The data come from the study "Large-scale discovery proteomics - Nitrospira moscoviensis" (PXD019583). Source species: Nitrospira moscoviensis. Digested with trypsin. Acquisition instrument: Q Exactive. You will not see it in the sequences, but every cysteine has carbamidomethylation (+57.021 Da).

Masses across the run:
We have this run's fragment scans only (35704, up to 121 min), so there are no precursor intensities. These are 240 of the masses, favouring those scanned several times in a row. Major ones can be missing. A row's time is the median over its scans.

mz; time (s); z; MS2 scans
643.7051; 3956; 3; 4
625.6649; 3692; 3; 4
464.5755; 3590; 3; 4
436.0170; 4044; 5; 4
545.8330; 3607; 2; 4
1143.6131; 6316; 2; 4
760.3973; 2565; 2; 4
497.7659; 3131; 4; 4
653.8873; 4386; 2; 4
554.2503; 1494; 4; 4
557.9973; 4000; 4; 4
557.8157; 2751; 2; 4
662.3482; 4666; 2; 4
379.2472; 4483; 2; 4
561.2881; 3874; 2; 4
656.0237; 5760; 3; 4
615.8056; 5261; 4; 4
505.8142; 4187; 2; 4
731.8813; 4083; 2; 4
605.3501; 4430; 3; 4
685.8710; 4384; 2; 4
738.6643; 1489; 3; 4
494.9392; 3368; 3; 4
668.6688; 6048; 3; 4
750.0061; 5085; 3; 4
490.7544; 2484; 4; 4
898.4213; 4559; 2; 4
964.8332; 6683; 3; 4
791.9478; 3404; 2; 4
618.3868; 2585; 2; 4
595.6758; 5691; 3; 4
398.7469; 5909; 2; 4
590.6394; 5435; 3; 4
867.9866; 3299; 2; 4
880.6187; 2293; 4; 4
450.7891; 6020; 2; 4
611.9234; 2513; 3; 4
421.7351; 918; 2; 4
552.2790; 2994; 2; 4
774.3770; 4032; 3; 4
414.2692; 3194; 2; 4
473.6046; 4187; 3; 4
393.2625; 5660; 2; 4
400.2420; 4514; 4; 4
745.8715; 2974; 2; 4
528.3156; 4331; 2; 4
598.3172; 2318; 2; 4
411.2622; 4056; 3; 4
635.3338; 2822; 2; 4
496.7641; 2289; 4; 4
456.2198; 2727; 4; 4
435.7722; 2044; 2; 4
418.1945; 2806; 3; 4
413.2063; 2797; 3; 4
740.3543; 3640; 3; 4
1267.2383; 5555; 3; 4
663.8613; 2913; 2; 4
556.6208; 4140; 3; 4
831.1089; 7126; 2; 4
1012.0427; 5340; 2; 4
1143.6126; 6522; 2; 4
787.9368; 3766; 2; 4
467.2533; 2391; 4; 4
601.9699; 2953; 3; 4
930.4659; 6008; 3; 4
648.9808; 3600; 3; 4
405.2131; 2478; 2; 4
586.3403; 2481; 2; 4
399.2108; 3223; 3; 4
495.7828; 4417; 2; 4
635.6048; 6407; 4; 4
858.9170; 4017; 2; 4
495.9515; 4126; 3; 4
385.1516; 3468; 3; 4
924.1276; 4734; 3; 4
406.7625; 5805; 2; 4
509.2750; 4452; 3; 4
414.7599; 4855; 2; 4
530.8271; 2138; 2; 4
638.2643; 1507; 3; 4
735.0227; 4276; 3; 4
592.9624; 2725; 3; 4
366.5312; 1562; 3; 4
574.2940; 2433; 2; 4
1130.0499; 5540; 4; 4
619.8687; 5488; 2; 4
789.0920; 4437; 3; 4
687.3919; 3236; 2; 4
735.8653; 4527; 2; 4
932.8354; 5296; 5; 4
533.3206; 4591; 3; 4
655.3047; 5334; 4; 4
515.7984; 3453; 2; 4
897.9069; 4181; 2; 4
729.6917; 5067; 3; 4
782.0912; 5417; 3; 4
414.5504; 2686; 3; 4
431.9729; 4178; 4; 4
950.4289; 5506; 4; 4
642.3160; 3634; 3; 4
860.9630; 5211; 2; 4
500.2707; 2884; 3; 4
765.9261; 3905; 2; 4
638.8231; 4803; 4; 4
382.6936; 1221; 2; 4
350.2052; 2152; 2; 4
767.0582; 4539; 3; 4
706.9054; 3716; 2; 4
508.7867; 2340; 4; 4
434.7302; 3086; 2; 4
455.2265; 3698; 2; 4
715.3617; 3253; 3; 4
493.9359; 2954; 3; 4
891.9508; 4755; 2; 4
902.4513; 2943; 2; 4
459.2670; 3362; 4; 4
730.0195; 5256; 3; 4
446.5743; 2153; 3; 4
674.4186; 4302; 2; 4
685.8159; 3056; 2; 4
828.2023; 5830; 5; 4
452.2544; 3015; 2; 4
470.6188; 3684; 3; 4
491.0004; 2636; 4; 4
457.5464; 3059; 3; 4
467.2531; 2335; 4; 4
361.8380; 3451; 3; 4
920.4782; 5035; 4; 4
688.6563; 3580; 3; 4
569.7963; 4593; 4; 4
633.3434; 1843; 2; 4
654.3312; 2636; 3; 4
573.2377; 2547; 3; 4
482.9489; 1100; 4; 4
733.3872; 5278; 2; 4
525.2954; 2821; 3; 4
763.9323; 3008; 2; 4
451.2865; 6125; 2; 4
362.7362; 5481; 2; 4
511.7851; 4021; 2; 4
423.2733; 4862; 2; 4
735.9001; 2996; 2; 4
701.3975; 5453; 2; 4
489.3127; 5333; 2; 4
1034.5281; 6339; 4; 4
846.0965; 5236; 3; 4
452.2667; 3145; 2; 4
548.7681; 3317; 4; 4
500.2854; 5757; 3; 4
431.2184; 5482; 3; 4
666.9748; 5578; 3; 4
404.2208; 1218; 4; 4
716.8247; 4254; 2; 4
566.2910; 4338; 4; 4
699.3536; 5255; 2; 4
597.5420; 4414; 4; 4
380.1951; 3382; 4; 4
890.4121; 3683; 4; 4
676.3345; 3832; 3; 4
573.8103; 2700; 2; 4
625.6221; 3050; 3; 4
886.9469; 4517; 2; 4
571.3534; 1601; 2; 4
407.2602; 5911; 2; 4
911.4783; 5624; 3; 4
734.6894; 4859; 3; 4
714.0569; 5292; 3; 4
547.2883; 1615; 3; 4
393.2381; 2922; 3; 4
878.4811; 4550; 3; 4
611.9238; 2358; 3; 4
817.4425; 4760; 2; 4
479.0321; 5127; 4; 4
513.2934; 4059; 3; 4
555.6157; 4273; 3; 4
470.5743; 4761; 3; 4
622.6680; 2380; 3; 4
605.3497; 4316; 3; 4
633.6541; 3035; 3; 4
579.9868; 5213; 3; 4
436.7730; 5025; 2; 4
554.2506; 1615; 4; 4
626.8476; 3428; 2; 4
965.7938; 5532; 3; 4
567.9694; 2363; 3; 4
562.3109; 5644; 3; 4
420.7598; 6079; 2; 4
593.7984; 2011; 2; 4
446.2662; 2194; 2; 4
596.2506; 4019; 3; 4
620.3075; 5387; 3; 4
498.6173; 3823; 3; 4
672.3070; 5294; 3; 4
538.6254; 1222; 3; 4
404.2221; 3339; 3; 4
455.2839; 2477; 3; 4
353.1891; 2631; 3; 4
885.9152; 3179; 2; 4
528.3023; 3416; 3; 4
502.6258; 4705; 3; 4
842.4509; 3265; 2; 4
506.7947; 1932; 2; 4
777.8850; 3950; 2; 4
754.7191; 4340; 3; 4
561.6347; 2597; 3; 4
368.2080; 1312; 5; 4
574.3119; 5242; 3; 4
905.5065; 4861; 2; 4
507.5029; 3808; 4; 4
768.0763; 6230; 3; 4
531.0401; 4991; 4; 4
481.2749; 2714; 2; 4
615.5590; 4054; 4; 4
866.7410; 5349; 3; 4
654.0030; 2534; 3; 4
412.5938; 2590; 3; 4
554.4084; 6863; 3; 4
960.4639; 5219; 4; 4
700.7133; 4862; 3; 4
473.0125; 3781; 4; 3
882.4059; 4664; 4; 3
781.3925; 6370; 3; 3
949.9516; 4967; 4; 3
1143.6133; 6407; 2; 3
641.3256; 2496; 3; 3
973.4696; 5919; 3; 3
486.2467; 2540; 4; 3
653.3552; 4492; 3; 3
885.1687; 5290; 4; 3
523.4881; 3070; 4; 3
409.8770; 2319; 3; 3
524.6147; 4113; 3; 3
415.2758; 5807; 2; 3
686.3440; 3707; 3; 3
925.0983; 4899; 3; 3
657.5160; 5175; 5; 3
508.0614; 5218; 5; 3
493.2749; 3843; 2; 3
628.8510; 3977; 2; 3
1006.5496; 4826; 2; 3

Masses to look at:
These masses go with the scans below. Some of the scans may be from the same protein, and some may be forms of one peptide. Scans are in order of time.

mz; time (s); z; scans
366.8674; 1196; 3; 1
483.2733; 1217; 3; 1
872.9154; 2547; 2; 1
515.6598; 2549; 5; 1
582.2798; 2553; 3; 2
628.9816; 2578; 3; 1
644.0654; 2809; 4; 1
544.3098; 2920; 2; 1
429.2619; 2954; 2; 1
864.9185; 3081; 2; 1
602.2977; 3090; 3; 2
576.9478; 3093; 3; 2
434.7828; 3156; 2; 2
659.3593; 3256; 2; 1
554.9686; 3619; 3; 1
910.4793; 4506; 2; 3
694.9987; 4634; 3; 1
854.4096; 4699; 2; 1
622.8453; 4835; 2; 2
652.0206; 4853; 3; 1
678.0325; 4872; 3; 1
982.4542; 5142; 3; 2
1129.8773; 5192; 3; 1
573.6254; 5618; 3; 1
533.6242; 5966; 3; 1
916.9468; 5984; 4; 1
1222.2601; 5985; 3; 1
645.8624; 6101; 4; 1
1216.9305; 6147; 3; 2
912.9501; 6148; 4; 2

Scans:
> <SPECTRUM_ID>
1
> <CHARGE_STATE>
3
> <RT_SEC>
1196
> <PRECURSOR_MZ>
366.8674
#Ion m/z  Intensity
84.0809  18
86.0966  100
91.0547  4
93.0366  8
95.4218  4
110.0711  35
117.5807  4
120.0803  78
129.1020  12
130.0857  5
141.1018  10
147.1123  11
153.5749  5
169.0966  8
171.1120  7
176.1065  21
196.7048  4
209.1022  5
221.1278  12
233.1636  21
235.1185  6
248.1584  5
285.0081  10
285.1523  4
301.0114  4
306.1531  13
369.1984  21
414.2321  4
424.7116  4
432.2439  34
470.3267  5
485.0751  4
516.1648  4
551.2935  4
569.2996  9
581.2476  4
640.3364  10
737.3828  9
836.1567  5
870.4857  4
Sequence: LFTPAHPSTK (near certain)
From: Probable tRNA sulfurtransferase (thiI, A0A0K2GA22)
Assigned peaks: y(1) at 147.1123, y(2) at 248.1584, y(4) at 432.2439, y(5) at 569.2996, y(5)++ at 285.1523, y(6) at 640.3364, y(7) at 737.3828, y(7)++ at 369.1984, y(1)-H2O at 129.1020, y(1)-NH3 at 130.0857, y(4)-H2O at 414.2321, y(5)-H2O at 551.2935, a(2) at 233.1636, int(PA-CO) at 141.1018, int(PA) at 169.0966, int(AH) at 209.1022, int(HP) at 235.1185, int(PAH) at 306.1531, immonium K-NH3 at 84.0809, immonium L/I at 86.0966, immonium H at 110.0711, immonium F at 120.0803

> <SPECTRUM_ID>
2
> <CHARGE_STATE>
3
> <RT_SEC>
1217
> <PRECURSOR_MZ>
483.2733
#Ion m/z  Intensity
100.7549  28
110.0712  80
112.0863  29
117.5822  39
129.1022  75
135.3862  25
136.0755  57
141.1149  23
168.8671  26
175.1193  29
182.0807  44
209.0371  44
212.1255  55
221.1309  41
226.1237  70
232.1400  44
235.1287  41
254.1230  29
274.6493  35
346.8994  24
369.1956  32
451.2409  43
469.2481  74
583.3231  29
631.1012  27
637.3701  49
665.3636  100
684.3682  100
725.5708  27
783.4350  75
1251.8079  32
Sequence: RNPTPVVTTLHGR (near certain)
From: Putative Glycosyl transferase, group 1 (NITMOv2_2509, A0A0K2GEB2)
Assigned peaks: y(1) at 175.1193, y(2) at 232.1400, y(3) at 369.1956, y(5) at 583.3231, y(6) at 684.3682, y(7) at 783.4350, b(2)++ at 136.0755, b(4) at 469.2481, b(4)++ at 235.1287, b(6) at 665.3636, b(2)-NH3 at 254.1230, b(4)-H2O at 451.2409, b(4)-H2O++ at 226.1237, b(5)-H2O++ at 274.6493, a(6) at 637.3701, immonium H at 110.0712, immonium R-NH3 at 112.0863

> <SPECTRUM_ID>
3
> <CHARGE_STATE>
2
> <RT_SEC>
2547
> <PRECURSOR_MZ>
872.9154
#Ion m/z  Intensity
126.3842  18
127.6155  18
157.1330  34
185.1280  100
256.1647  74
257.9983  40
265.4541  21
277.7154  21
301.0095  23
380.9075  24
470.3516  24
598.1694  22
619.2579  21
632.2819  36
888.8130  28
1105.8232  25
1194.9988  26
Sequence: ALALSSGPTWEGHSM(ox)GK (toss-up)
From: CBS domain-containing protein (NITMOv2_1283, A0A0K2G9R5), if the peptide is right
Assigned peaks: y(6) at 632.2819, b(2) at 185.1280, b(3) at 256.1647, a(2) at 157.1330

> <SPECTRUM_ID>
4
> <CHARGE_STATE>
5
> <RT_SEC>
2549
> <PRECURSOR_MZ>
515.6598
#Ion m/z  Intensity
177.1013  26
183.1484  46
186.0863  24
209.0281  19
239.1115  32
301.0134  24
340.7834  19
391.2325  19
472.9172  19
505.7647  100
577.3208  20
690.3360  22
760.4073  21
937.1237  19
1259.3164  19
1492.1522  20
Sequence: GQESDKFWGQQQGANGHVVKPFK at M+2 (toss-up)
From: Protein PilH (pilH, A0A0K2GBL7), if the peptide is right
Assigned peaks: y(3) at 391.2325, y(11)++ at 577.3208, b(2) at 186.0863

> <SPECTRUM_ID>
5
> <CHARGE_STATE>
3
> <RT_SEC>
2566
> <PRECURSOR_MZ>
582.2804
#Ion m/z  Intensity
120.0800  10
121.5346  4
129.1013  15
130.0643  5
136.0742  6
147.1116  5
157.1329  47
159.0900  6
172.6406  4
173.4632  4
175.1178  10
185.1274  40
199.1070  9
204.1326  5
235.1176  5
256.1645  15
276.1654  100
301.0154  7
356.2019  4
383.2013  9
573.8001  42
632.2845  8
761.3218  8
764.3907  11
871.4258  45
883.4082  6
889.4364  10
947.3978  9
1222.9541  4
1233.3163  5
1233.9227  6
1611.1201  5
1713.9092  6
Sequence: ALALSSGPTWEGHSM(ox)GK (very likely)
From: CBS domain-containing protein (NITMOv2_1283, A0A0K2G9R5)
Assigned peaks: y(1) at 147.1116, y(2) at 204.1326, y(6) at 632.2845, y(7) at 761.3218, y(8) at 947.3978, b(2) at 185.1274, b(3) at 256.1645, y(1)-H2O at 129.1013, a(2) at 157.1329, immonium W at 159.0900

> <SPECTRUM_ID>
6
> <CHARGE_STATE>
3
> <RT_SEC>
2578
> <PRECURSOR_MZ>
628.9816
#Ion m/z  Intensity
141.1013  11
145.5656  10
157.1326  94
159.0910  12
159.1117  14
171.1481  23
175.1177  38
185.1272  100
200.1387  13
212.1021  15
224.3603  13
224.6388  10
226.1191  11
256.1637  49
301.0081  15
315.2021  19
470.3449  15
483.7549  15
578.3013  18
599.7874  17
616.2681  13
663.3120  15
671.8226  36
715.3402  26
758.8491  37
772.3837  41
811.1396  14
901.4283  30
Relative to scan 5, this peptide measures about 140.10 Da heavier. The peaks in common include that scan's b(2) and b(3). Shifted by that mass: scan 5's y(6) to 772.3837 (y(7) here), y(7) to 901.4283 (y(8) here).
Sequence: ALALSSGPTWEGHSMGKR (near certain)
From: CBS domain-containing protein (NITMOv2_1283, A0A0K2G9R5)
Assigned peaks: y(1) at 175.1177, y(5) at 578.3013, y(7) at 772.3837, y(8) at 901.4283, y(12)++ at 671.8226, y(13)++ at 715.3402, y(14)++ at 758.8491, b(2) at 185.1272, b(3) at 256.1637, y(12)-NH3++ at 663.3120, a(2) at 157.1326, immonium W at 159.0910

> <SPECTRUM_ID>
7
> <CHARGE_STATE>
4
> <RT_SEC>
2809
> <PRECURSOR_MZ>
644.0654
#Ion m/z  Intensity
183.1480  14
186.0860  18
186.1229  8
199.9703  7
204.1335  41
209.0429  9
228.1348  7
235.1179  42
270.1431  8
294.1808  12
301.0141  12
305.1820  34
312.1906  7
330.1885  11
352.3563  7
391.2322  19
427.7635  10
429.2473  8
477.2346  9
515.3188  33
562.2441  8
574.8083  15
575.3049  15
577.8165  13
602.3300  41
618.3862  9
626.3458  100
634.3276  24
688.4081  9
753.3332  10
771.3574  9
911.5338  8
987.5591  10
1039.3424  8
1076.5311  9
Sequence: GQESDKFWGQQQGAN(deam)GHVVKPFK (very likely)
From: Protein PilH (pilH, A0A0K2GBL7)
Assigned peaks: y(2) at 294.1808, y(3) at 391.2322, y(7)++ at 427.7635, y(8) at 911.5338, y(11)++ at 577.8165, b(2) at 186.0860

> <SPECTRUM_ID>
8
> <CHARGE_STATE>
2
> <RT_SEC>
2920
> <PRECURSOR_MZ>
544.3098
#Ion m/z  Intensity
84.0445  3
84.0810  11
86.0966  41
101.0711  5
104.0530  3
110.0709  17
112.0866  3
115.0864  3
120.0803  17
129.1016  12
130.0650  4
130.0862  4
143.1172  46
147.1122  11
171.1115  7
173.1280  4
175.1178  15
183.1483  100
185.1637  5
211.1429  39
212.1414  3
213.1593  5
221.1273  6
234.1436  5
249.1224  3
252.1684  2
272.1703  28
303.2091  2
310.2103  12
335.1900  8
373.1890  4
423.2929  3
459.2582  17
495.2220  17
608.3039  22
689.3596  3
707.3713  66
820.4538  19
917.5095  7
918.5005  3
Sequence: GIPIVLCTSK (near certain)
From: Protein PilH (pilH, A0A0K2GBL7)
Assigned peaks: y(1) at 147.1122, y(2) at 234.1436, y(3) at 335.1900, y(4) at 495.2220, y(5) at 608.3039, y(6) at 707.3713, y(7) at 820.4538, y(8) at 917.5095, y(8)++ at 459.2582, b(2) at 171.1115, y(1)-H2O at 129.1016, y(1)-NH3 at 130.0862, y(6)-H2O at 689.3596, a(2) at 143.1172, int(IP-CO) at 183.1483, int(IV-CO) at 185.1637, int(IP) at 211.1429, int(IV) at 213.1593, int(PIV) at 310.2103, int(VLC) at 373.1890, int(IPIV) at 423.2929, immonium K-NH3 at 84.0810, immonium L/I at 86.0966

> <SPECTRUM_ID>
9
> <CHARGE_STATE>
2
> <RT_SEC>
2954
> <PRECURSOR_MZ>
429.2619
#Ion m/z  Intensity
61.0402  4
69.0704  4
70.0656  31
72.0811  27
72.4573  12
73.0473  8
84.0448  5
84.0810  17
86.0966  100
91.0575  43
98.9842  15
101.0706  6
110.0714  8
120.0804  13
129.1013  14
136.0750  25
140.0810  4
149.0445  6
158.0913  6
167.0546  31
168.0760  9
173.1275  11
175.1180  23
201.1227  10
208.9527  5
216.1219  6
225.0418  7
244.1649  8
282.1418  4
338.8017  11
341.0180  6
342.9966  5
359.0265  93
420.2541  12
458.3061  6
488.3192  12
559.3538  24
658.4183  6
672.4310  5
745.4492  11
Sequence: QGLASLLR (very likely)
From: Ribosomal protein uS12 methylthiotransferase RimO (rimO, A0A0K2G721)
Assigned peaks: y(1) at 175.1180, y(4) at 488.3192, y(5) at 559.3538, y(6) at 672.4310, b(2)-H2O at 168.0760, b(3)-NH3 at 282.1418, a(1) at 101.0706, a(2) at 158.0913, precursor-H2O++ at 420.2541, immonium Q-NH3 at 84.0448, immonium L/I at 86.0966

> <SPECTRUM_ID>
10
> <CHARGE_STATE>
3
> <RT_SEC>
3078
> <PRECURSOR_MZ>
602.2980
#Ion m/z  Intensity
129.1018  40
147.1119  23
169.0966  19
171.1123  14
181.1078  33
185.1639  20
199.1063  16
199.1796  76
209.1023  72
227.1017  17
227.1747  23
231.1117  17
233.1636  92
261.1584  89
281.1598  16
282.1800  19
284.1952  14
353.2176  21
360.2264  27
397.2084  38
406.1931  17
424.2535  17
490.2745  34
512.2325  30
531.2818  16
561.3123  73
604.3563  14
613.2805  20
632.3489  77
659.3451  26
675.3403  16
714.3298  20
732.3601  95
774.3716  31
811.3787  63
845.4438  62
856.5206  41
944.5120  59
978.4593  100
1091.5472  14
Sequence: unknown
Seems to contain ions of: ILGFDQTARPS/2 at m/z 602.82, with b(2) at 227.1747, b(3) at 284.1952, y(6) at 659.3451, y(7) at 774.3716, y(9) at 978.4593, y(10) at 1091.5472

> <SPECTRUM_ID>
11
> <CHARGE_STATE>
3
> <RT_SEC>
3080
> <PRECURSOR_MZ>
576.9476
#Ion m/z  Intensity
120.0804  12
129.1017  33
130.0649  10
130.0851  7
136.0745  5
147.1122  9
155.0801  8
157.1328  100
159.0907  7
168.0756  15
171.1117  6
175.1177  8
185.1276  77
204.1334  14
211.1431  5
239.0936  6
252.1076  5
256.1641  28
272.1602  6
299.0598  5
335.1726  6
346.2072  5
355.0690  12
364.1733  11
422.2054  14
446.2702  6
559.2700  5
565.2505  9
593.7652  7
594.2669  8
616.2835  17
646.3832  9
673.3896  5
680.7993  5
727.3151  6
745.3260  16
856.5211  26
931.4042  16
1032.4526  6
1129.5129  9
Compared with scan 5, the neutral mass is about 16.00 Da lighter. Recurring here: that scan's b(2), b(3), y(1) and y(2). Moved by the same mass: scan 5's y(6) to 616.2835, y(7) to 745.3260, y(8) to 931.4042.
Sequence: ALALSSGPTWEGHSMGK (near certain)
From: CBS domain-containing protein (NITMOv2_1283, A0A0K2G9R5)
Assigned peaks: y(1) at 147.1122, y(2) at 204.1334, y(3) at 335.1726, y(4) at 422.2054, y(6) at 616.2835, y(7) at 745.3260, y(8) at 931.4042, y(9) at 1032.4526, y(10) at 1129.5129, y(10)++ at 565.2505, y(11)++ at 593.7652, y(13)++ at 680.7993, b(2) at 185.1276, b(3) at 256.1641, y(1)-H2O at 129.1017, y(1)-NH3 at 130.0851, y(7)-H2O at 727.3151, a(2) at 157.1328, int(GP) at 155.0801, int(ALS) at 272.1602, immonium W at 159.0907, y(11)++ 13C at 594.2669

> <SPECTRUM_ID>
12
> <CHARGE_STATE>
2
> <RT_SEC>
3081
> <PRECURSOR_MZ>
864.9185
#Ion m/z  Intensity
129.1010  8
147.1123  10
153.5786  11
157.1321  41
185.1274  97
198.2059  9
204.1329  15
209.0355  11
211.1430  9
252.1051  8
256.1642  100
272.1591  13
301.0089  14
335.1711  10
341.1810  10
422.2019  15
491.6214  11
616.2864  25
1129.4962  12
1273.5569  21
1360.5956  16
The same neutral mass as scan 11, at another charge and at about the same time. Recurring here: scan 11's b(2), b(3), y(1), y(2), y(3), y(4), y(6) and y(10).
Sequence: ALALSSGPTWEGHSMGK (near certain)
From: CBS domain-containing protein (NITMOv2_1283, A0A0K2G9R5)
Assigned peaks: y(1) at 147.1123, y(2) at 204.1329, y(3) at 335.1711, y(4) at 422.2019, y(6) at 616.2864, y(10) at 1129.4962, y(12) at 1273.5569, y(13) at 1360.5956, b(2) at 185.1274, b(3) at 256.1642, y(1)-H2O at 129.1010, a(2) at 157.1321, int(ALS) at 272.1591

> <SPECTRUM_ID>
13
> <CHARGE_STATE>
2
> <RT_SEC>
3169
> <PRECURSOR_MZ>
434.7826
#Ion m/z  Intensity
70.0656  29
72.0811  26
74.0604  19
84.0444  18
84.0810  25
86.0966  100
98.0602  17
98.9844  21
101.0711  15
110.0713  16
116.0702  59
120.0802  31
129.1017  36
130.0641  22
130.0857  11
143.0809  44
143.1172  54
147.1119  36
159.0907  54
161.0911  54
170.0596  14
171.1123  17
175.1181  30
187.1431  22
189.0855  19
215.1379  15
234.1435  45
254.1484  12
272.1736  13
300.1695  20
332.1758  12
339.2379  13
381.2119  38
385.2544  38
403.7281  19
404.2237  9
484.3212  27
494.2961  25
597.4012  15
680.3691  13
Sequence: GLTLVPLR (near certain)
From: SsrA-binding protein (smpB, A0A0K2G668)
Assigned peaks: y(1) at 175.1181, y(3) at 385.2544, y(5) at 597.4012, b(2) at 171.1123, b(3)-H2O at 254.1484, a(2) at 143.1172, immonium P at 70.0656, immonium V at 72.0811, immonium T at 74.0604, immonium L/I at 86.0966

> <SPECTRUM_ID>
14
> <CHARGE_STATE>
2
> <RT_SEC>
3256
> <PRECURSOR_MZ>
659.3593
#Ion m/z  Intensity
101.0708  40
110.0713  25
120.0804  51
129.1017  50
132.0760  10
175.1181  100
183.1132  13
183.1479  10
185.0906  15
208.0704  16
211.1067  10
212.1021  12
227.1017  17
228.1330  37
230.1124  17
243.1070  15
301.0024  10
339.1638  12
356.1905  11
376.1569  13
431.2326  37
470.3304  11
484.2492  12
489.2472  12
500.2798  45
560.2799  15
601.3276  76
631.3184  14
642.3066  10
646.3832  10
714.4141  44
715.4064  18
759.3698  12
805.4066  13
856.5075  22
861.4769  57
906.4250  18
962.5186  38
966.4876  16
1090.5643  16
Sequence: LNQTFITPIDR (near certain)
From: Phosphate transport regulator (NITMOv2_0712, A0A0K2G864)
Assigned peaks: y(1) at 175.1181, y(4) at 500.2798, y(5) at 601.3276, y(6) at 714.4141, y(7) at 861.4769, y(8) at 962.5186, b(2) at 228.1330, b(3) at 356.1905, b(2)-NH3 at 211.1067, b(3)-NH3 at 339.1638, int(QT-H2O) at 212.1021, int(QT) at 230.1124, int(NQ) at 243.1070, immonium Q at 101.0708, immonium F at 120.0804

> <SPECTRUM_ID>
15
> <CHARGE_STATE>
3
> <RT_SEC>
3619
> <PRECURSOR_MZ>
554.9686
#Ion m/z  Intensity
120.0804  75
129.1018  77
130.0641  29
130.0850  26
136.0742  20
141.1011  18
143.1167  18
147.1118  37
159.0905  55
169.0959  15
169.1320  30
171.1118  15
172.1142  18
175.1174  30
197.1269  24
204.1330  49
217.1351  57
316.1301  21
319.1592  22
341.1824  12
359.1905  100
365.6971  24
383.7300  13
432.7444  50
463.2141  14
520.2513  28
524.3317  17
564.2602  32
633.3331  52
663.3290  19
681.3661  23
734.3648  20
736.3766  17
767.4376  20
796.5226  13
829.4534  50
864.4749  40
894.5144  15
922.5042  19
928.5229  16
Sequence: LDRPQALQWPVPDK (very likely)
From: Formate dehydrogenase, alpha subunit (fdsA, A0A0K2GHV6)
Assigned peaks: y(1) at 147.1118, y(3) at 359.1905, b(6) at 681.3661, b(6)++ at 341.1824, b(8) at 922.5042, y(1)-H2O at 129.1018, y(1)-NH3 at 130.0850, a(8) at 894.5144, immonium W at 159.0905

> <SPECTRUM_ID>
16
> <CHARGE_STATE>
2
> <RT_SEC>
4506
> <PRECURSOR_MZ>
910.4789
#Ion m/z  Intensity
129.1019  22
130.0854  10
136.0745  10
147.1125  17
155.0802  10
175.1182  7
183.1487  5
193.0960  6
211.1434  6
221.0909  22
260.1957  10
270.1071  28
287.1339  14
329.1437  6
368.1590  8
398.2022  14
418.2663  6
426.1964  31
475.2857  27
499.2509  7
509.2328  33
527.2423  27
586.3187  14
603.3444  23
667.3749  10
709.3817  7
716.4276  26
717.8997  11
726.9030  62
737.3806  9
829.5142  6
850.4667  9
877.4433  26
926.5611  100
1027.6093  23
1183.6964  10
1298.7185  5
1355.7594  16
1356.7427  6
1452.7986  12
Sequence: unidentified

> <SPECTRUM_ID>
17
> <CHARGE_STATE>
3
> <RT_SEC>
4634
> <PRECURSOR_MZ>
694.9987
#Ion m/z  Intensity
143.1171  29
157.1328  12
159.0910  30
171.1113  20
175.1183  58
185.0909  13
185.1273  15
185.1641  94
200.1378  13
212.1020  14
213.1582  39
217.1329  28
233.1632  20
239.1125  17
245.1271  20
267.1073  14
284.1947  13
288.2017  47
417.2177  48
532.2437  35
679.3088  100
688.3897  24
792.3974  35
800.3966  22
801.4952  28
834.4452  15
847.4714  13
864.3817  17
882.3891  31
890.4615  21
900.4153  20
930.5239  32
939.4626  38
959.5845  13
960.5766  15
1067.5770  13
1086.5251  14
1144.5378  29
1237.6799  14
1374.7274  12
Sequence: EPVRDESSPFFLFDNQR (near certain)
From: Formate dehydrogenase, alpha subunit (fdsA, A0A0K2GHV6)
Assigned peaks: y(1) at 175.1183, y(3) at 417.2177, y(4) at 532.2437, y(5) at 679.3088, y(6) at 792.3974, y(7) at 939.4626, y(8) at 1086.5251, b(8) at 900.4153, b(10) at 1144.5378, b(8)-H2O at 882.3891

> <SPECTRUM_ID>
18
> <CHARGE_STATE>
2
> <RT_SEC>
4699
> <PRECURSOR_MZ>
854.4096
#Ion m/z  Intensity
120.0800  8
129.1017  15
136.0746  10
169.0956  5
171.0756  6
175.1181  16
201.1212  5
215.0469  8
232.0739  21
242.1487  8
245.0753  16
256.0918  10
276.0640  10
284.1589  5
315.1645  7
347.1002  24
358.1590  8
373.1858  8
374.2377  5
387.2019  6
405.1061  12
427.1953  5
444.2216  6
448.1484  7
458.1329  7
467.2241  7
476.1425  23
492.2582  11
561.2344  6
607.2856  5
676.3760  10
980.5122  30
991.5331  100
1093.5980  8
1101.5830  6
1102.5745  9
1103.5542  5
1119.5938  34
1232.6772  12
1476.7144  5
Sequence: ACDEIQPAFAISMVR (near certain)
From: Formate dehydrogenase, alpha subunit (fdsA, A0A0K2GHV6)
Assigned peaks: y(1) at 175.1181, y(4) at 492.2582, y(6) at 676.3760, y(9) at 991.5331, y(10) at 1119.5938, y(11) at 1232.6772, b(2) at 232.0739, b(3) at 347.1002, b(4) at 476.1425, y(10)-H2O at 1101.5830, y(10)-NH3 at 1102.5745, b(4)-H2O at 458.1329, a(4) at 448.1484, int(PA) at 169.0956, int(IS) at 201.1212, int(IQ) at 242.1487, int(DE) at 245.0753, int(CD) at 276.0640, int(DEI) at 358.1590, int(PAFA) at 387.2019, int(CDE) at 405.1061, int(QPAF) at 444.2216, immonium F at 120.0800

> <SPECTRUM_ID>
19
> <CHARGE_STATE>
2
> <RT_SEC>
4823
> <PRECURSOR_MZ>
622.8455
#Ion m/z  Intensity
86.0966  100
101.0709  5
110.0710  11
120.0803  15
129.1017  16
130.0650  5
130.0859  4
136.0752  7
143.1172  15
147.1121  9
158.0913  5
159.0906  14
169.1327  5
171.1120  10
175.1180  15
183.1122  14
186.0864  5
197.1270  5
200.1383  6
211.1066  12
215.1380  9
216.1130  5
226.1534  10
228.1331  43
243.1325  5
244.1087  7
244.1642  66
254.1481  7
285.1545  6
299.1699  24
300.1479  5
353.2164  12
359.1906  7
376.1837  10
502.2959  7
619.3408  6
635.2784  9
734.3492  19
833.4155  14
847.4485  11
Sequence: LNAVLDFIDPK (near certain)
From: GmrSD restriction endonucleases N-terminal domain-containing protein (NITMOv2_1306, A0A0K2GA33)
Assigned peaks: y(1) at 147.1121, y(2) at 244.1642, y(3) at 359.1906, y(5) at 619.3408, y(7) at 847.4485, b(2) at 228.1331, b(3) at 299.1699, y(1)-H2O at 129.1017, y(1)-NH3 at 130.0859, y(2)-H2O at 226.1534, b(2)-NH3 at 211.1066, a(2) at 200.1383, int(AV-CO) at 143.1172, int(NA-CO) at 158.0913, int(AV) at 171.1120, int(NA) at 186.0864, int(NAV) at 285.1545, int(LDF) at 376.1837, immonium L/I at 86.0966, immonium F at 120.0803

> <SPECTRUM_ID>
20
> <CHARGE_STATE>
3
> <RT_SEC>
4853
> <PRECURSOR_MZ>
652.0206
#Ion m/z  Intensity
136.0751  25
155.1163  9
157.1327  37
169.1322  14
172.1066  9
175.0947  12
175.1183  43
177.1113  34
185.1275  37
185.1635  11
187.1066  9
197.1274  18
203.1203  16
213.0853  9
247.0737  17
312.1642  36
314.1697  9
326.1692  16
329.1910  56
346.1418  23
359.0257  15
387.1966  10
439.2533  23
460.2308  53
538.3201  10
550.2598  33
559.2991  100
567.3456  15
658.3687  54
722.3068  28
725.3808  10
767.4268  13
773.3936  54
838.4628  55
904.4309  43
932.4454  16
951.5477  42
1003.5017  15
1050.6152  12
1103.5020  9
Sequence: IAAEKPDLIVMDVVMPGR (near certain)
From: Protein PilH (pilH, A0A0K2GBL7)
Assigned peaks: y(1) at 175.1183, y(3) at 329.1910, y(4) at 460.2308, y(5) at 559.2991, y(6) at 658.3687, y(7) at 773.3936, y(7)++ at 387.1966, y(8) at 904.4309, y(9) at 1003.5017, b(2) at 185.1275, b(7) at 725.3808, b(8) at 838.4628, b(9) at 951.5477, b(10) at 1050.6152, y(3)-NH3 at 312.1642, a(2) at 157.1327, int(PD) at 213.0853, int(MD) at 247.0737, int(DVV) at 314.1697, int(PDL) at 326.1692, int(VMD) at 346.1418, int(PDLI) at 439.2533, int(PDLIV) at 538.3201

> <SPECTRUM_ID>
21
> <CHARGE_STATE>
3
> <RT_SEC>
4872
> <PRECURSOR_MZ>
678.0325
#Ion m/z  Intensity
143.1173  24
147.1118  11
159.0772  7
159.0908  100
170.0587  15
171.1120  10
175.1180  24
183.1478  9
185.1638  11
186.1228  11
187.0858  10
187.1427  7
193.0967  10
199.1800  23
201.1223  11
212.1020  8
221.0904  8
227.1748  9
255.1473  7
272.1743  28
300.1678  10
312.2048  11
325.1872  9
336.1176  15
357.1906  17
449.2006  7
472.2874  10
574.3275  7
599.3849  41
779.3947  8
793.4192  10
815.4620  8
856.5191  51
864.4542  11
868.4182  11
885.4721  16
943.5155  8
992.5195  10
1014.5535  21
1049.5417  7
Sequence: GLWIIGYDVAQTDPNLKK at M+1 (very likely)
From: Formate dehydrogenase, alpha subunit (fdsA, A0A0K2GHV6)
Assigned peaks: y(1) at 147.1118, y(5) at 599.3849, y(7) at 815.4620, y(8) at 943.5155, y(9) at 1014.5535, b(2) at 171.1120, b(3) at 357.1906, a(2) at 143.1173, int(PNL) at 325.1872, int(GYD) at 336.1176, int(IGYD) at 449.2006, immonium W at 159.0908

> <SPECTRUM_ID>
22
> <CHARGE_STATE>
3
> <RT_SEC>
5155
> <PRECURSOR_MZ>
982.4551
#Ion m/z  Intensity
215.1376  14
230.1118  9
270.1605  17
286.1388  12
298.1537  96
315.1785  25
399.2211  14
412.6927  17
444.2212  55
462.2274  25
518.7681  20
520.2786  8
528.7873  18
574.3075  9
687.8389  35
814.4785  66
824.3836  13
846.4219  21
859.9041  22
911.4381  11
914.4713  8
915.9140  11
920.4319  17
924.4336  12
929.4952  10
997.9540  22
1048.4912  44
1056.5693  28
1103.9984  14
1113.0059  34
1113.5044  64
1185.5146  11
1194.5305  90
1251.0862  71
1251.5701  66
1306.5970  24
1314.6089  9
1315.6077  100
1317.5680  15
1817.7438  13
Sequence: WKEIYETFEAGTDRCEDVANILER at M+1 (near certain)
From: Phosphate transport regulator (NITMOv2_0712, A0A0K2G864)
Assigned peaks: y(7) at 814.4785, y(8) at 929.4952, y(11)++ at 687.8389, y(14)++ at 824.3836, y(15)++ at 859.9041, y(16)++ at 924.4336, y(17)++ at 997.9540, y(18)++ at 1048.4912, y(19)++ at 1113.0059, y(20)++ at 1194.5305, y(21)++ at 1251.0862, y(22)++ at 1315.6077, b(2) at 315.1785, b(3) at 444.2212, y(7)-NH3++ at 399.2211, y(16)-NH3++ at 915.9140, y(19)-H2O++ at 1103.9984, y(20)-H2O++ at 1185.5146, y(22)-H2O++ at 1306.5970, b(2)-NH3 at 298.1537, int(AGT) at 230.1118, int(DVA) at 286.1388, y(19)++ 13C at 1113.5044

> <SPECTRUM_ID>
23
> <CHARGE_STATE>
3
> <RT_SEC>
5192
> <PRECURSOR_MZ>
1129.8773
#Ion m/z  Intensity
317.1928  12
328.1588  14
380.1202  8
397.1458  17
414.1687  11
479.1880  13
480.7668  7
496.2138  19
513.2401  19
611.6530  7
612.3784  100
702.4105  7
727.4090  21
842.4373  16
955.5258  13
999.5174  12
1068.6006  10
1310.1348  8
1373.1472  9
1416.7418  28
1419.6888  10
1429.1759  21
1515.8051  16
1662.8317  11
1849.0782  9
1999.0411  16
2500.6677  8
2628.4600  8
Sequence: GQNNVQGASDSGCLPTHFVGYQLLDDPVVAAR at M+2 (very likely)
From: Formate dehydrogenase, alpha subunit (fdsA, A0A0K2GHV6)
Assigned peaks: y(3) at 317.1928, y(6) at 612.3784, y(7) at 727.4090, y(8) at 842.4373, y(9) at 955.5258, y(10) at 1068.6006, y(13) at 1416.7418, y(14) at 1515.8051, y(18)++ at 999.5174, y(26)++ at 1373.1472, b(4) at 414.1687, b(5) at 513.2401, b(4)-NH3 at 397.1458, b(5)-NH3 at 496.2138, int(NNV) at 328.1588

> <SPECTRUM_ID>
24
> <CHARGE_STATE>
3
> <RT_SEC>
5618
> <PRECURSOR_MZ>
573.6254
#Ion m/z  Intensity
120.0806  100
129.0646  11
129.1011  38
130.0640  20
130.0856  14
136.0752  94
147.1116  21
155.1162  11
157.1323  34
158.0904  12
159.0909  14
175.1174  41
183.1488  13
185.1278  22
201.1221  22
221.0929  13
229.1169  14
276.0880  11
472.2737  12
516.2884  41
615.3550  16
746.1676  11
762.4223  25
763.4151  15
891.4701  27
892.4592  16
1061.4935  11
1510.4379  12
Sequence: ALTNDDVVEFVNNLR (very likely)
From: Putative Type IV pilus biogenesis protein PilN (NITMOv2_1243, A0A0K2G9M4)
Assigned peaks: y(1) at 175.1174, y(4) at 516.2884, y(5) at 615.3550, y(6) at 762.4223, y(7) at 891.4701, b(2) at 185.1278, y(1)-NH3 at 158.0904, a(2) at 157.1323, int(VE-CO) at 201.1221, int(VE) at 229.1169, immonium F at 120.0806

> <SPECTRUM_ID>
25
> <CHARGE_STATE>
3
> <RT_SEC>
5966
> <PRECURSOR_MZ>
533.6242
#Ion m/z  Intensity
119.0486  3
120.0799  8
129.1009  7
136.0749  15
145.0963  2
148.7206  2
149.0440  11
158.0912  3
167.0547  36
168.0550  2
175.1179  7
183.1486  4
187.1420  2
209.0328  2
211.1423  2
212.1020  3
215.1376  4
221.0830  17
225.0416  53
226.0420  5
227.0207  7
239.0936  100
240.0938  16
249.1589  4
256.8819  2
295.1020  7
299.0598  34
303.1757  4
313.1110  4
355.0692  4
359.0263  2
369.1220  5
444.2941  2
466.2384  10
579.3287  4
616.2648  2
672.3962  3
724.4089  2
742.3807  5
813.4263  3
Sequence: ELVQTLTAYLYGAR at M+1 (very likely)
From: Probable tRNA sulfurtransferase (thiI, A0A0K2GA22)
Assigned peaks: y(1) at 175.1179, y(3) at 303.1757, y(4) at 466.2384, y(5) at 579.3287, y(6) at 742.3807, y(7) at 813.4263, y(1)-NH3 at 158.0912, a(2) at 215.1376, immonium Y at 136.0749

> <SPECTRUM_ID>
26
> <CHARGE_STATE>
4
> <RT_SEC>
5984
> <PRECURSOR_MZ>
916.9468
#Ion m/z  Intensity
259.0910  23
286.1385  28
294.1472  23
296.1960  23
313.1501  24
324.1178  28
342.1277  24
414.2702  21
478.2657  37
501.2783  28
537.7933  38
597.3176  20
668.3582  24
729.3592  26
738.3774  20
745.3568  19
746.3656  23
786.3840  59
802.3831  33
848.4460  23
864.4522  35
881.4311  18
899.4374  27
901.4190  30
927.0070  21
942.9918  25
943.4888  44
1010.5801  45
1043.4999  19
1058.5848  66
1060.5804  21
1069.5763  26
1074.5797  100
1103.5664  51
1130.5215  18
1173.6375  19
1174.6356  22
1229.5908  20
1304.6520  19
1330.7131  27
Sequence: GLDPNTTTVMACMSKPVVSIEETEPLSEAVALM(ox)K (toss-up)
From: CBS domain-containing protein (NITMOv2_1283, A0A0K2G9R5), if the peptide is right
Assigned peaks: y(2) at 294.1472, y(4) at 478.2657, y(8) at 864.4522, y(10) at 1074.5797, y(10)++ at 537.7933, y(12) at 1304.6520, b(3) at 286.1385, b(9) at 899.4374, y(4)-CH4SO at 414.2702, y(10)-CH4SO at 1010.5801, b(9)-H2O at 881.4311, b(20)-NH3++ at 1043.4999, int(PVV) at 296.1960, int(PNT) at 313.1501, int(PLSEAV) at 597.3176

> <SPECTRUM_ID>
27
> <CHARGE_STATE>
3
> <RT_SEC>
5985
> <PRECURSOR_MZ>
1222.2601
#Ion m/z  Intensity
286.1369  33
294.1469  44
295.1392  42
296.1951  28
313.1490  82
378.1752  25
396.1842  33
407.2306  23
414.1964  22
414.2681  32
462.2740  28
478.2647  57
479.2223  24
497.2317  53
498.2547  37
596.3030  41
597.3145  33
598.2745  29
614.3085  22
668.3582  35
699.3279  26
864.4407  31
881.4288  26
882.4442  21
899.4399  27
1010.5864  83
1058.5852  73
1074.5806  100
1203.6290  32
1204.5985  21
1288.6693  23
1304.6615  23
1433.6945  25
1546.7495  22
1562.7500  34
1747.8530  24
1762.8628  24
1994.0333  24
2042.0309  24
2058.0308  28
Sequence: GLDPNTTTVMACMSKPVVSIEETEPLSEAVALM(ox)K (near certain)
From: CBS domain-containing protein (NITMOv2_1283, A0A0K2G9R5)
Assigned peaks: y(2) at 294.1469, y(3) at 407.2306, y(4) at 478.2647, y(8) at 864.4407, y(10) at 1074.5806, y(11) at 1203.6290, y(12) at 1304.6615, y(13) at 1433.6945, y(14) at 1562.7500, y(16) at 1762.8628, y(19) at 2058.0308, y(32)++ at 1747.8530, b(3) at 286.1369, b(5) at 497.2317, b(6) at 598.2745, b(7) at 699.3279, b(9) at 899.4399, y(4)-CH4SO at 414.2681, y(10)-CH4SO at 1010.5864, b(5)-H2O at 479.2223, b(9)-H2O at 881.4288, int(PNT-H2O) at 295.1392, int(PVV) at 296.1951, int(PNT) at 313.1490, int(PNTT) at 414.1964, int(PLSEA) at 498.2547, int(PNTTTV) at 614.3085

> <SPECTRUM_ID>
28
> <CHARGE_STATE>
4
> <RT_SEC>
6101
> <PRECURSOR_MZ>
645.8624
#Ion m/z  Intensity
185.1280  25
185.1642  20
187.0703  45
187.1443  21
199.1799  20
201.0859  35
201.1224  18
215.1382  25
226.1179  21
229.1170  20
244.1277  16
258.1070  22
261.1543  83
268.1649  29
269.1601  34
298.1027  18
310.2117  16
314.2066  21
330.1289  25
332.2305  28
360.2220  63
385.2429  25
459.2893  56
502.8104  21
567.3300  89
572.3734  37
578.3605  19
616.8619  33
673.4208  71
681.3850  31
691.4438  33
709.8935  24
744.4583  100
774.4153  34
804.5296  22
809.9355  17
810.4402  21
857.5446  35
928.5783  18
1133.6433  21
Sequence: unidentified

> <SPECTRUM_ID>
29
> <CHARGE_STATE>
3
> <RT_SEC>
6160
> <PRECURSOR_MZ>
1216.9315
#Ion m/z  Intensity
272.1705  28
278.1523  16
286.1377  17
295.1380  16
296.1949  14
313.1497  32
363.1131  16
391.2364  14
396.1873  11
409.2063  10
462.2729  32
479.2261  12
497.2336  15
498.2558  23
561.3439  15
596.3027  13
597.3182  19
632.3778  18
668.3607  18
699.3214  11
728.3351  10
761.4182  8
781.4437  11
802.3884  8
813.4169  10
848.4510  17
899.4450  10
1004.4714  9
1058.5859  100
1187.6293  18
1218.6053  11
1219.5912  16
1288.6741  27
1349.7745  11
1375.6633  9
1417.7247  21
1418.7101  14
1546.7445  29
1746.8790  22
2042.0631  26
Compared with scan 27, the neutral mass is about 15.99 Da lighter. Shared peaks include scan 27's b(3), b(5), b(7) and b(9). Shifted by that mass: that scan's y(3) to 391.2364, y(4) to 462.2729, y(8) to 848.4510, y(10) to 1058.5859, y(11) to 1187.6293.
Sequence: GLDPNTTTVMACMSKPVVSIEETEPLSEAVALMK (near certain)
From: CBS domain-containing protein (NITMOv2_1283, A0A0K2G9R5)
Assigned peaks: y(2) at 278.1523, y(3) at 391.2364, y(4) at 462.2729, y(5) at 561.3439, y(6) at 632.3778, y(7) at 761.4182, y(8) at 848.4510, y(10) at 1058.5859, y(11) at 1187.6293, y(12) at 1288.6741, y(13) at 1417.7247, y(14) at 1546.7445, y(16) at 1746.8790, y(19) at 2042.0631, y(25)++ at 1375.6633, b(3) at 286.1377, b(5) at 497.2336, b(7) at 699.3214, b(9) at 899.4450, b(5)-H2O at 479.2261, int(PNT-H2O) at 295.1380, int(PVV) at 296.1949, int(PNT) at 313.1497, int(MAC) at 363.1131, int(PLSEA) at 498.2558, int(PLSEAV) at 597.3182

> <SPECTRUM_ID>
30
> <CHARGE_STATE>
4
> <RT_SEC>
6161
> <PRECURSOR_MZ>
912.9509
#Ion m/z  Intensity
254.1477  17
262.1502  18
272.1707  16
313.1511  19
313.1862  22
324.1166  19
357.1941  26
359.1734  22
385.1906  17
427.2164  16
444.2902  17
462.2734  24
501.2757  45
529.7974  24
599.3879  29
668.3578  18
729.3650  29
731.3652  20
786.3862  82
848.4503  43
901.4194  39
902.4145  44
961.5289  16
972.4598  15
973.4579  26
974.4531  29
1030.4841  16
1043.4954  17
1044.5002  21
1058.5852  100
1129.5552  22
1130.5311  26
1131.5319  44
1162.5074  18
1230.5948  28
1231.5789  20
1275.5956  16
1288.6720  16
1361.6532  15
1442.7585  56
The same neutral mass as scan 29, in a different charge state and at about the same time. The peaks in common include scan 29's y(4), y(8), y(10) and y(12).
Sequence: GLDPNTTTVMACMSKPVVSIEETEPLSEAVALMK (toss-up)
From: CBS domain-containing protein (NITMOv2_1283, A0A0K2G9R5), if the peptide is right
Assigned peaks: y(4) at 462.2734, y(8) at 848.4503, y(9) at 961.5289, y(10) at 1058.5852, y(10)++ at 529.7974, y(12) at 1288.6720, b(10) at 1030.4841, b(17)++ at 902.4145, b(23)++ at 1231.5789, b(20)-NH3++ at 1043.4954, int(PNT) at 313.1511, int(SKP) at 313.1862, int(EPLS) at 427.2164

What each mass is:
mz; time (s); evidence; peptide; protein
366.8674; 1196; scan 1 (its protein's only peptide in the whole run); LFTPAHPSTK; thiI (rests on one peptide)
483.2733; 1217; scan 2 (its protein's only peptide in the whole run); RNPTPVVTTLHGR; Putative Glycosyl transferase, group 1 (A0A0K2GEB2) (rests on one peptide)
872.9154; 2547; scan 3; ALALSSGPTWEGHSM(ox)GK (uncertain); CBS domain-containing protein (A0A0K2G9R5), if the peptide is right
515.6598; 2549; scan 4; GQESDKFWGQQQGANGHVVKPFK at M+2 (uncertain); pilH, if the peptide is right
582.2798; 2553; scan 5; ALALSSGPTWEGHSM(ox)GK; CBS domain-containing protein (A0A0K2G9R5)
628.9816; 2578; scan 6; ALALSSGPTWEGHSMGKR; CBS domain-containing protein (A0A0K2G9R5)
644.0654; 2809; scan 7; GQESDKFWGQQQGAN(deam)GHVVKPFK; pilH
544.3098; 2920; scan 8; GIPIVLCTSK; pilH
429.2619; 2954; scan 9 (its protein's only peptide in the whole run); QGLASLLR; rimO (rests on one peptide)
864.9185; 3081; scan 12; ALALSSGPTWEGHSMGK; CBS domain-containing protein (A0A0K2G9R5)
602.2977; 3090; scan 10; unknown; -
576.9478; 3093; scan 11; ALALSSGPTWEGHSMGK; CBS domain-containing protein (A0A0K2G9R5)
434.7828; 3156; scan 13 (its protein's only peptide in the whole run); GLTLVPLR; smpB (rests on one peptide)
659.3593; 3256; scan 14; LNQTFITPIDR; Phosphate transport regulator (A0A0K2G864)
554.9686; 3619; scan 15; LDRPQALQWPVPDK; fdsA
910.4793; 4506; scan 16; unknown; -
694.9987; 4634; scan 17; EPVRDESSPFFLFDNQR; fdsA
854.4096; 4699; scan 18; ACDEIQPAFAISMVR; fdsA
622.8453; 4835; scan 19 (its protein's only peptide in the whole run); LNAVLDFIDPK; GmrSD restriction endonucleases N-terminal domain-containing protein (A0A0K2GA33) (rests on one peptide)
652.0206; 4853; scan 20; IAAEKPDLIVMDVVMPGR; pilH
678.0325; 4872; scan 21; GLWIIGYDVAQTDPNLKK at M+1; fdsA
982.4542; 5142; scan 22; WKEIYETFEAGTDRCEDVANILER at M+1; Phosphate transport regulator (A0A0K2G864)
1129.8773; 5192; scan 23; GQNNVQGASDSGCLPTHFVGYQLLDDPVVAAR at M+2; fdsA
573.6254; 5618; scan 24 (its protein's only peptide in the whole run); ALTNDDVVEFVNNLR; Putative Type IV pilus biogenesis protein PilN (A0A0K2G9M4) (rests on one peptide)
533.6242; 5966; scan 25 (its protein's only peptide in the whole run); ELVQTLTAYLYGAR at M+1; thiI (rests on one peptide)
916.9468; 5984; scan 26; GLDPNTTTVMACMSKPVVSIEETEPLSEAVALM(ox)K (uncertain); CBS domain-containing protein (A0A0K2G9R5), if the peptide is right
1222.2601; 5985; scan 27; GLDPNTTTVMACMSKPVVSIEETEPLSEAVALM(ox)K; CBS domain-containing protein (A0A0K2G9R5)
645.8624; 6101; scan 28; unknown; -
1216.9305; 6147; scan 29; GLDPNTTTVMACMSKPVVSIEETEPLSEAVALMK; CBS domain-containing protein (A0A0K2G9R5)
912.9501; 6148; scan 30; GLDPNTTTVMACMSKPVVSIEETEPLSEAVALMK (uncertain); CBS domain-containing protein (A0A0K2G9R5), if the peptide is right

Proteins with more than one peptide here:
- Scans 1 and 25: 2 peptides of Probable tRNA sulfurtransferase (thiI, A0A0K2GA22). These scans cover residues 229-242 and 351-360 of its 395 residues.
- Scans 5, 6, 11, 12, 27 and 29: 3 peptides of CBS domain-containing protein (NITMOv2_1283, A0A0K2G9R5). These scans cover residues 15-32 and 218-251 of its 283 residues. Scans 3, 26 and 30 may belong here too.
- Scans 7, 8 and 20: 3 peptides of Protein PilH (pilH, A0A0K2GBL7). These scans cover residues 41-58 and 75-107 of its 120 residues. Scan 4 may belong here too.
- Scans 14 and 22: 2 peptides of Phosphate transport regulator (NITMOv2_0712, A0A0K2G864). These scans cover residues 64-74 and 176-199 of its 205 residues.
- Scans 15, 17, 18, 21 and 23: 5 peptides of Formate dehydrogenase, alpha subunit (fdsA, A0A0K2GHV6). These scans cover residues 123-139, 149-163, 545-576, 607-624 and 730-743 of its 916 residues.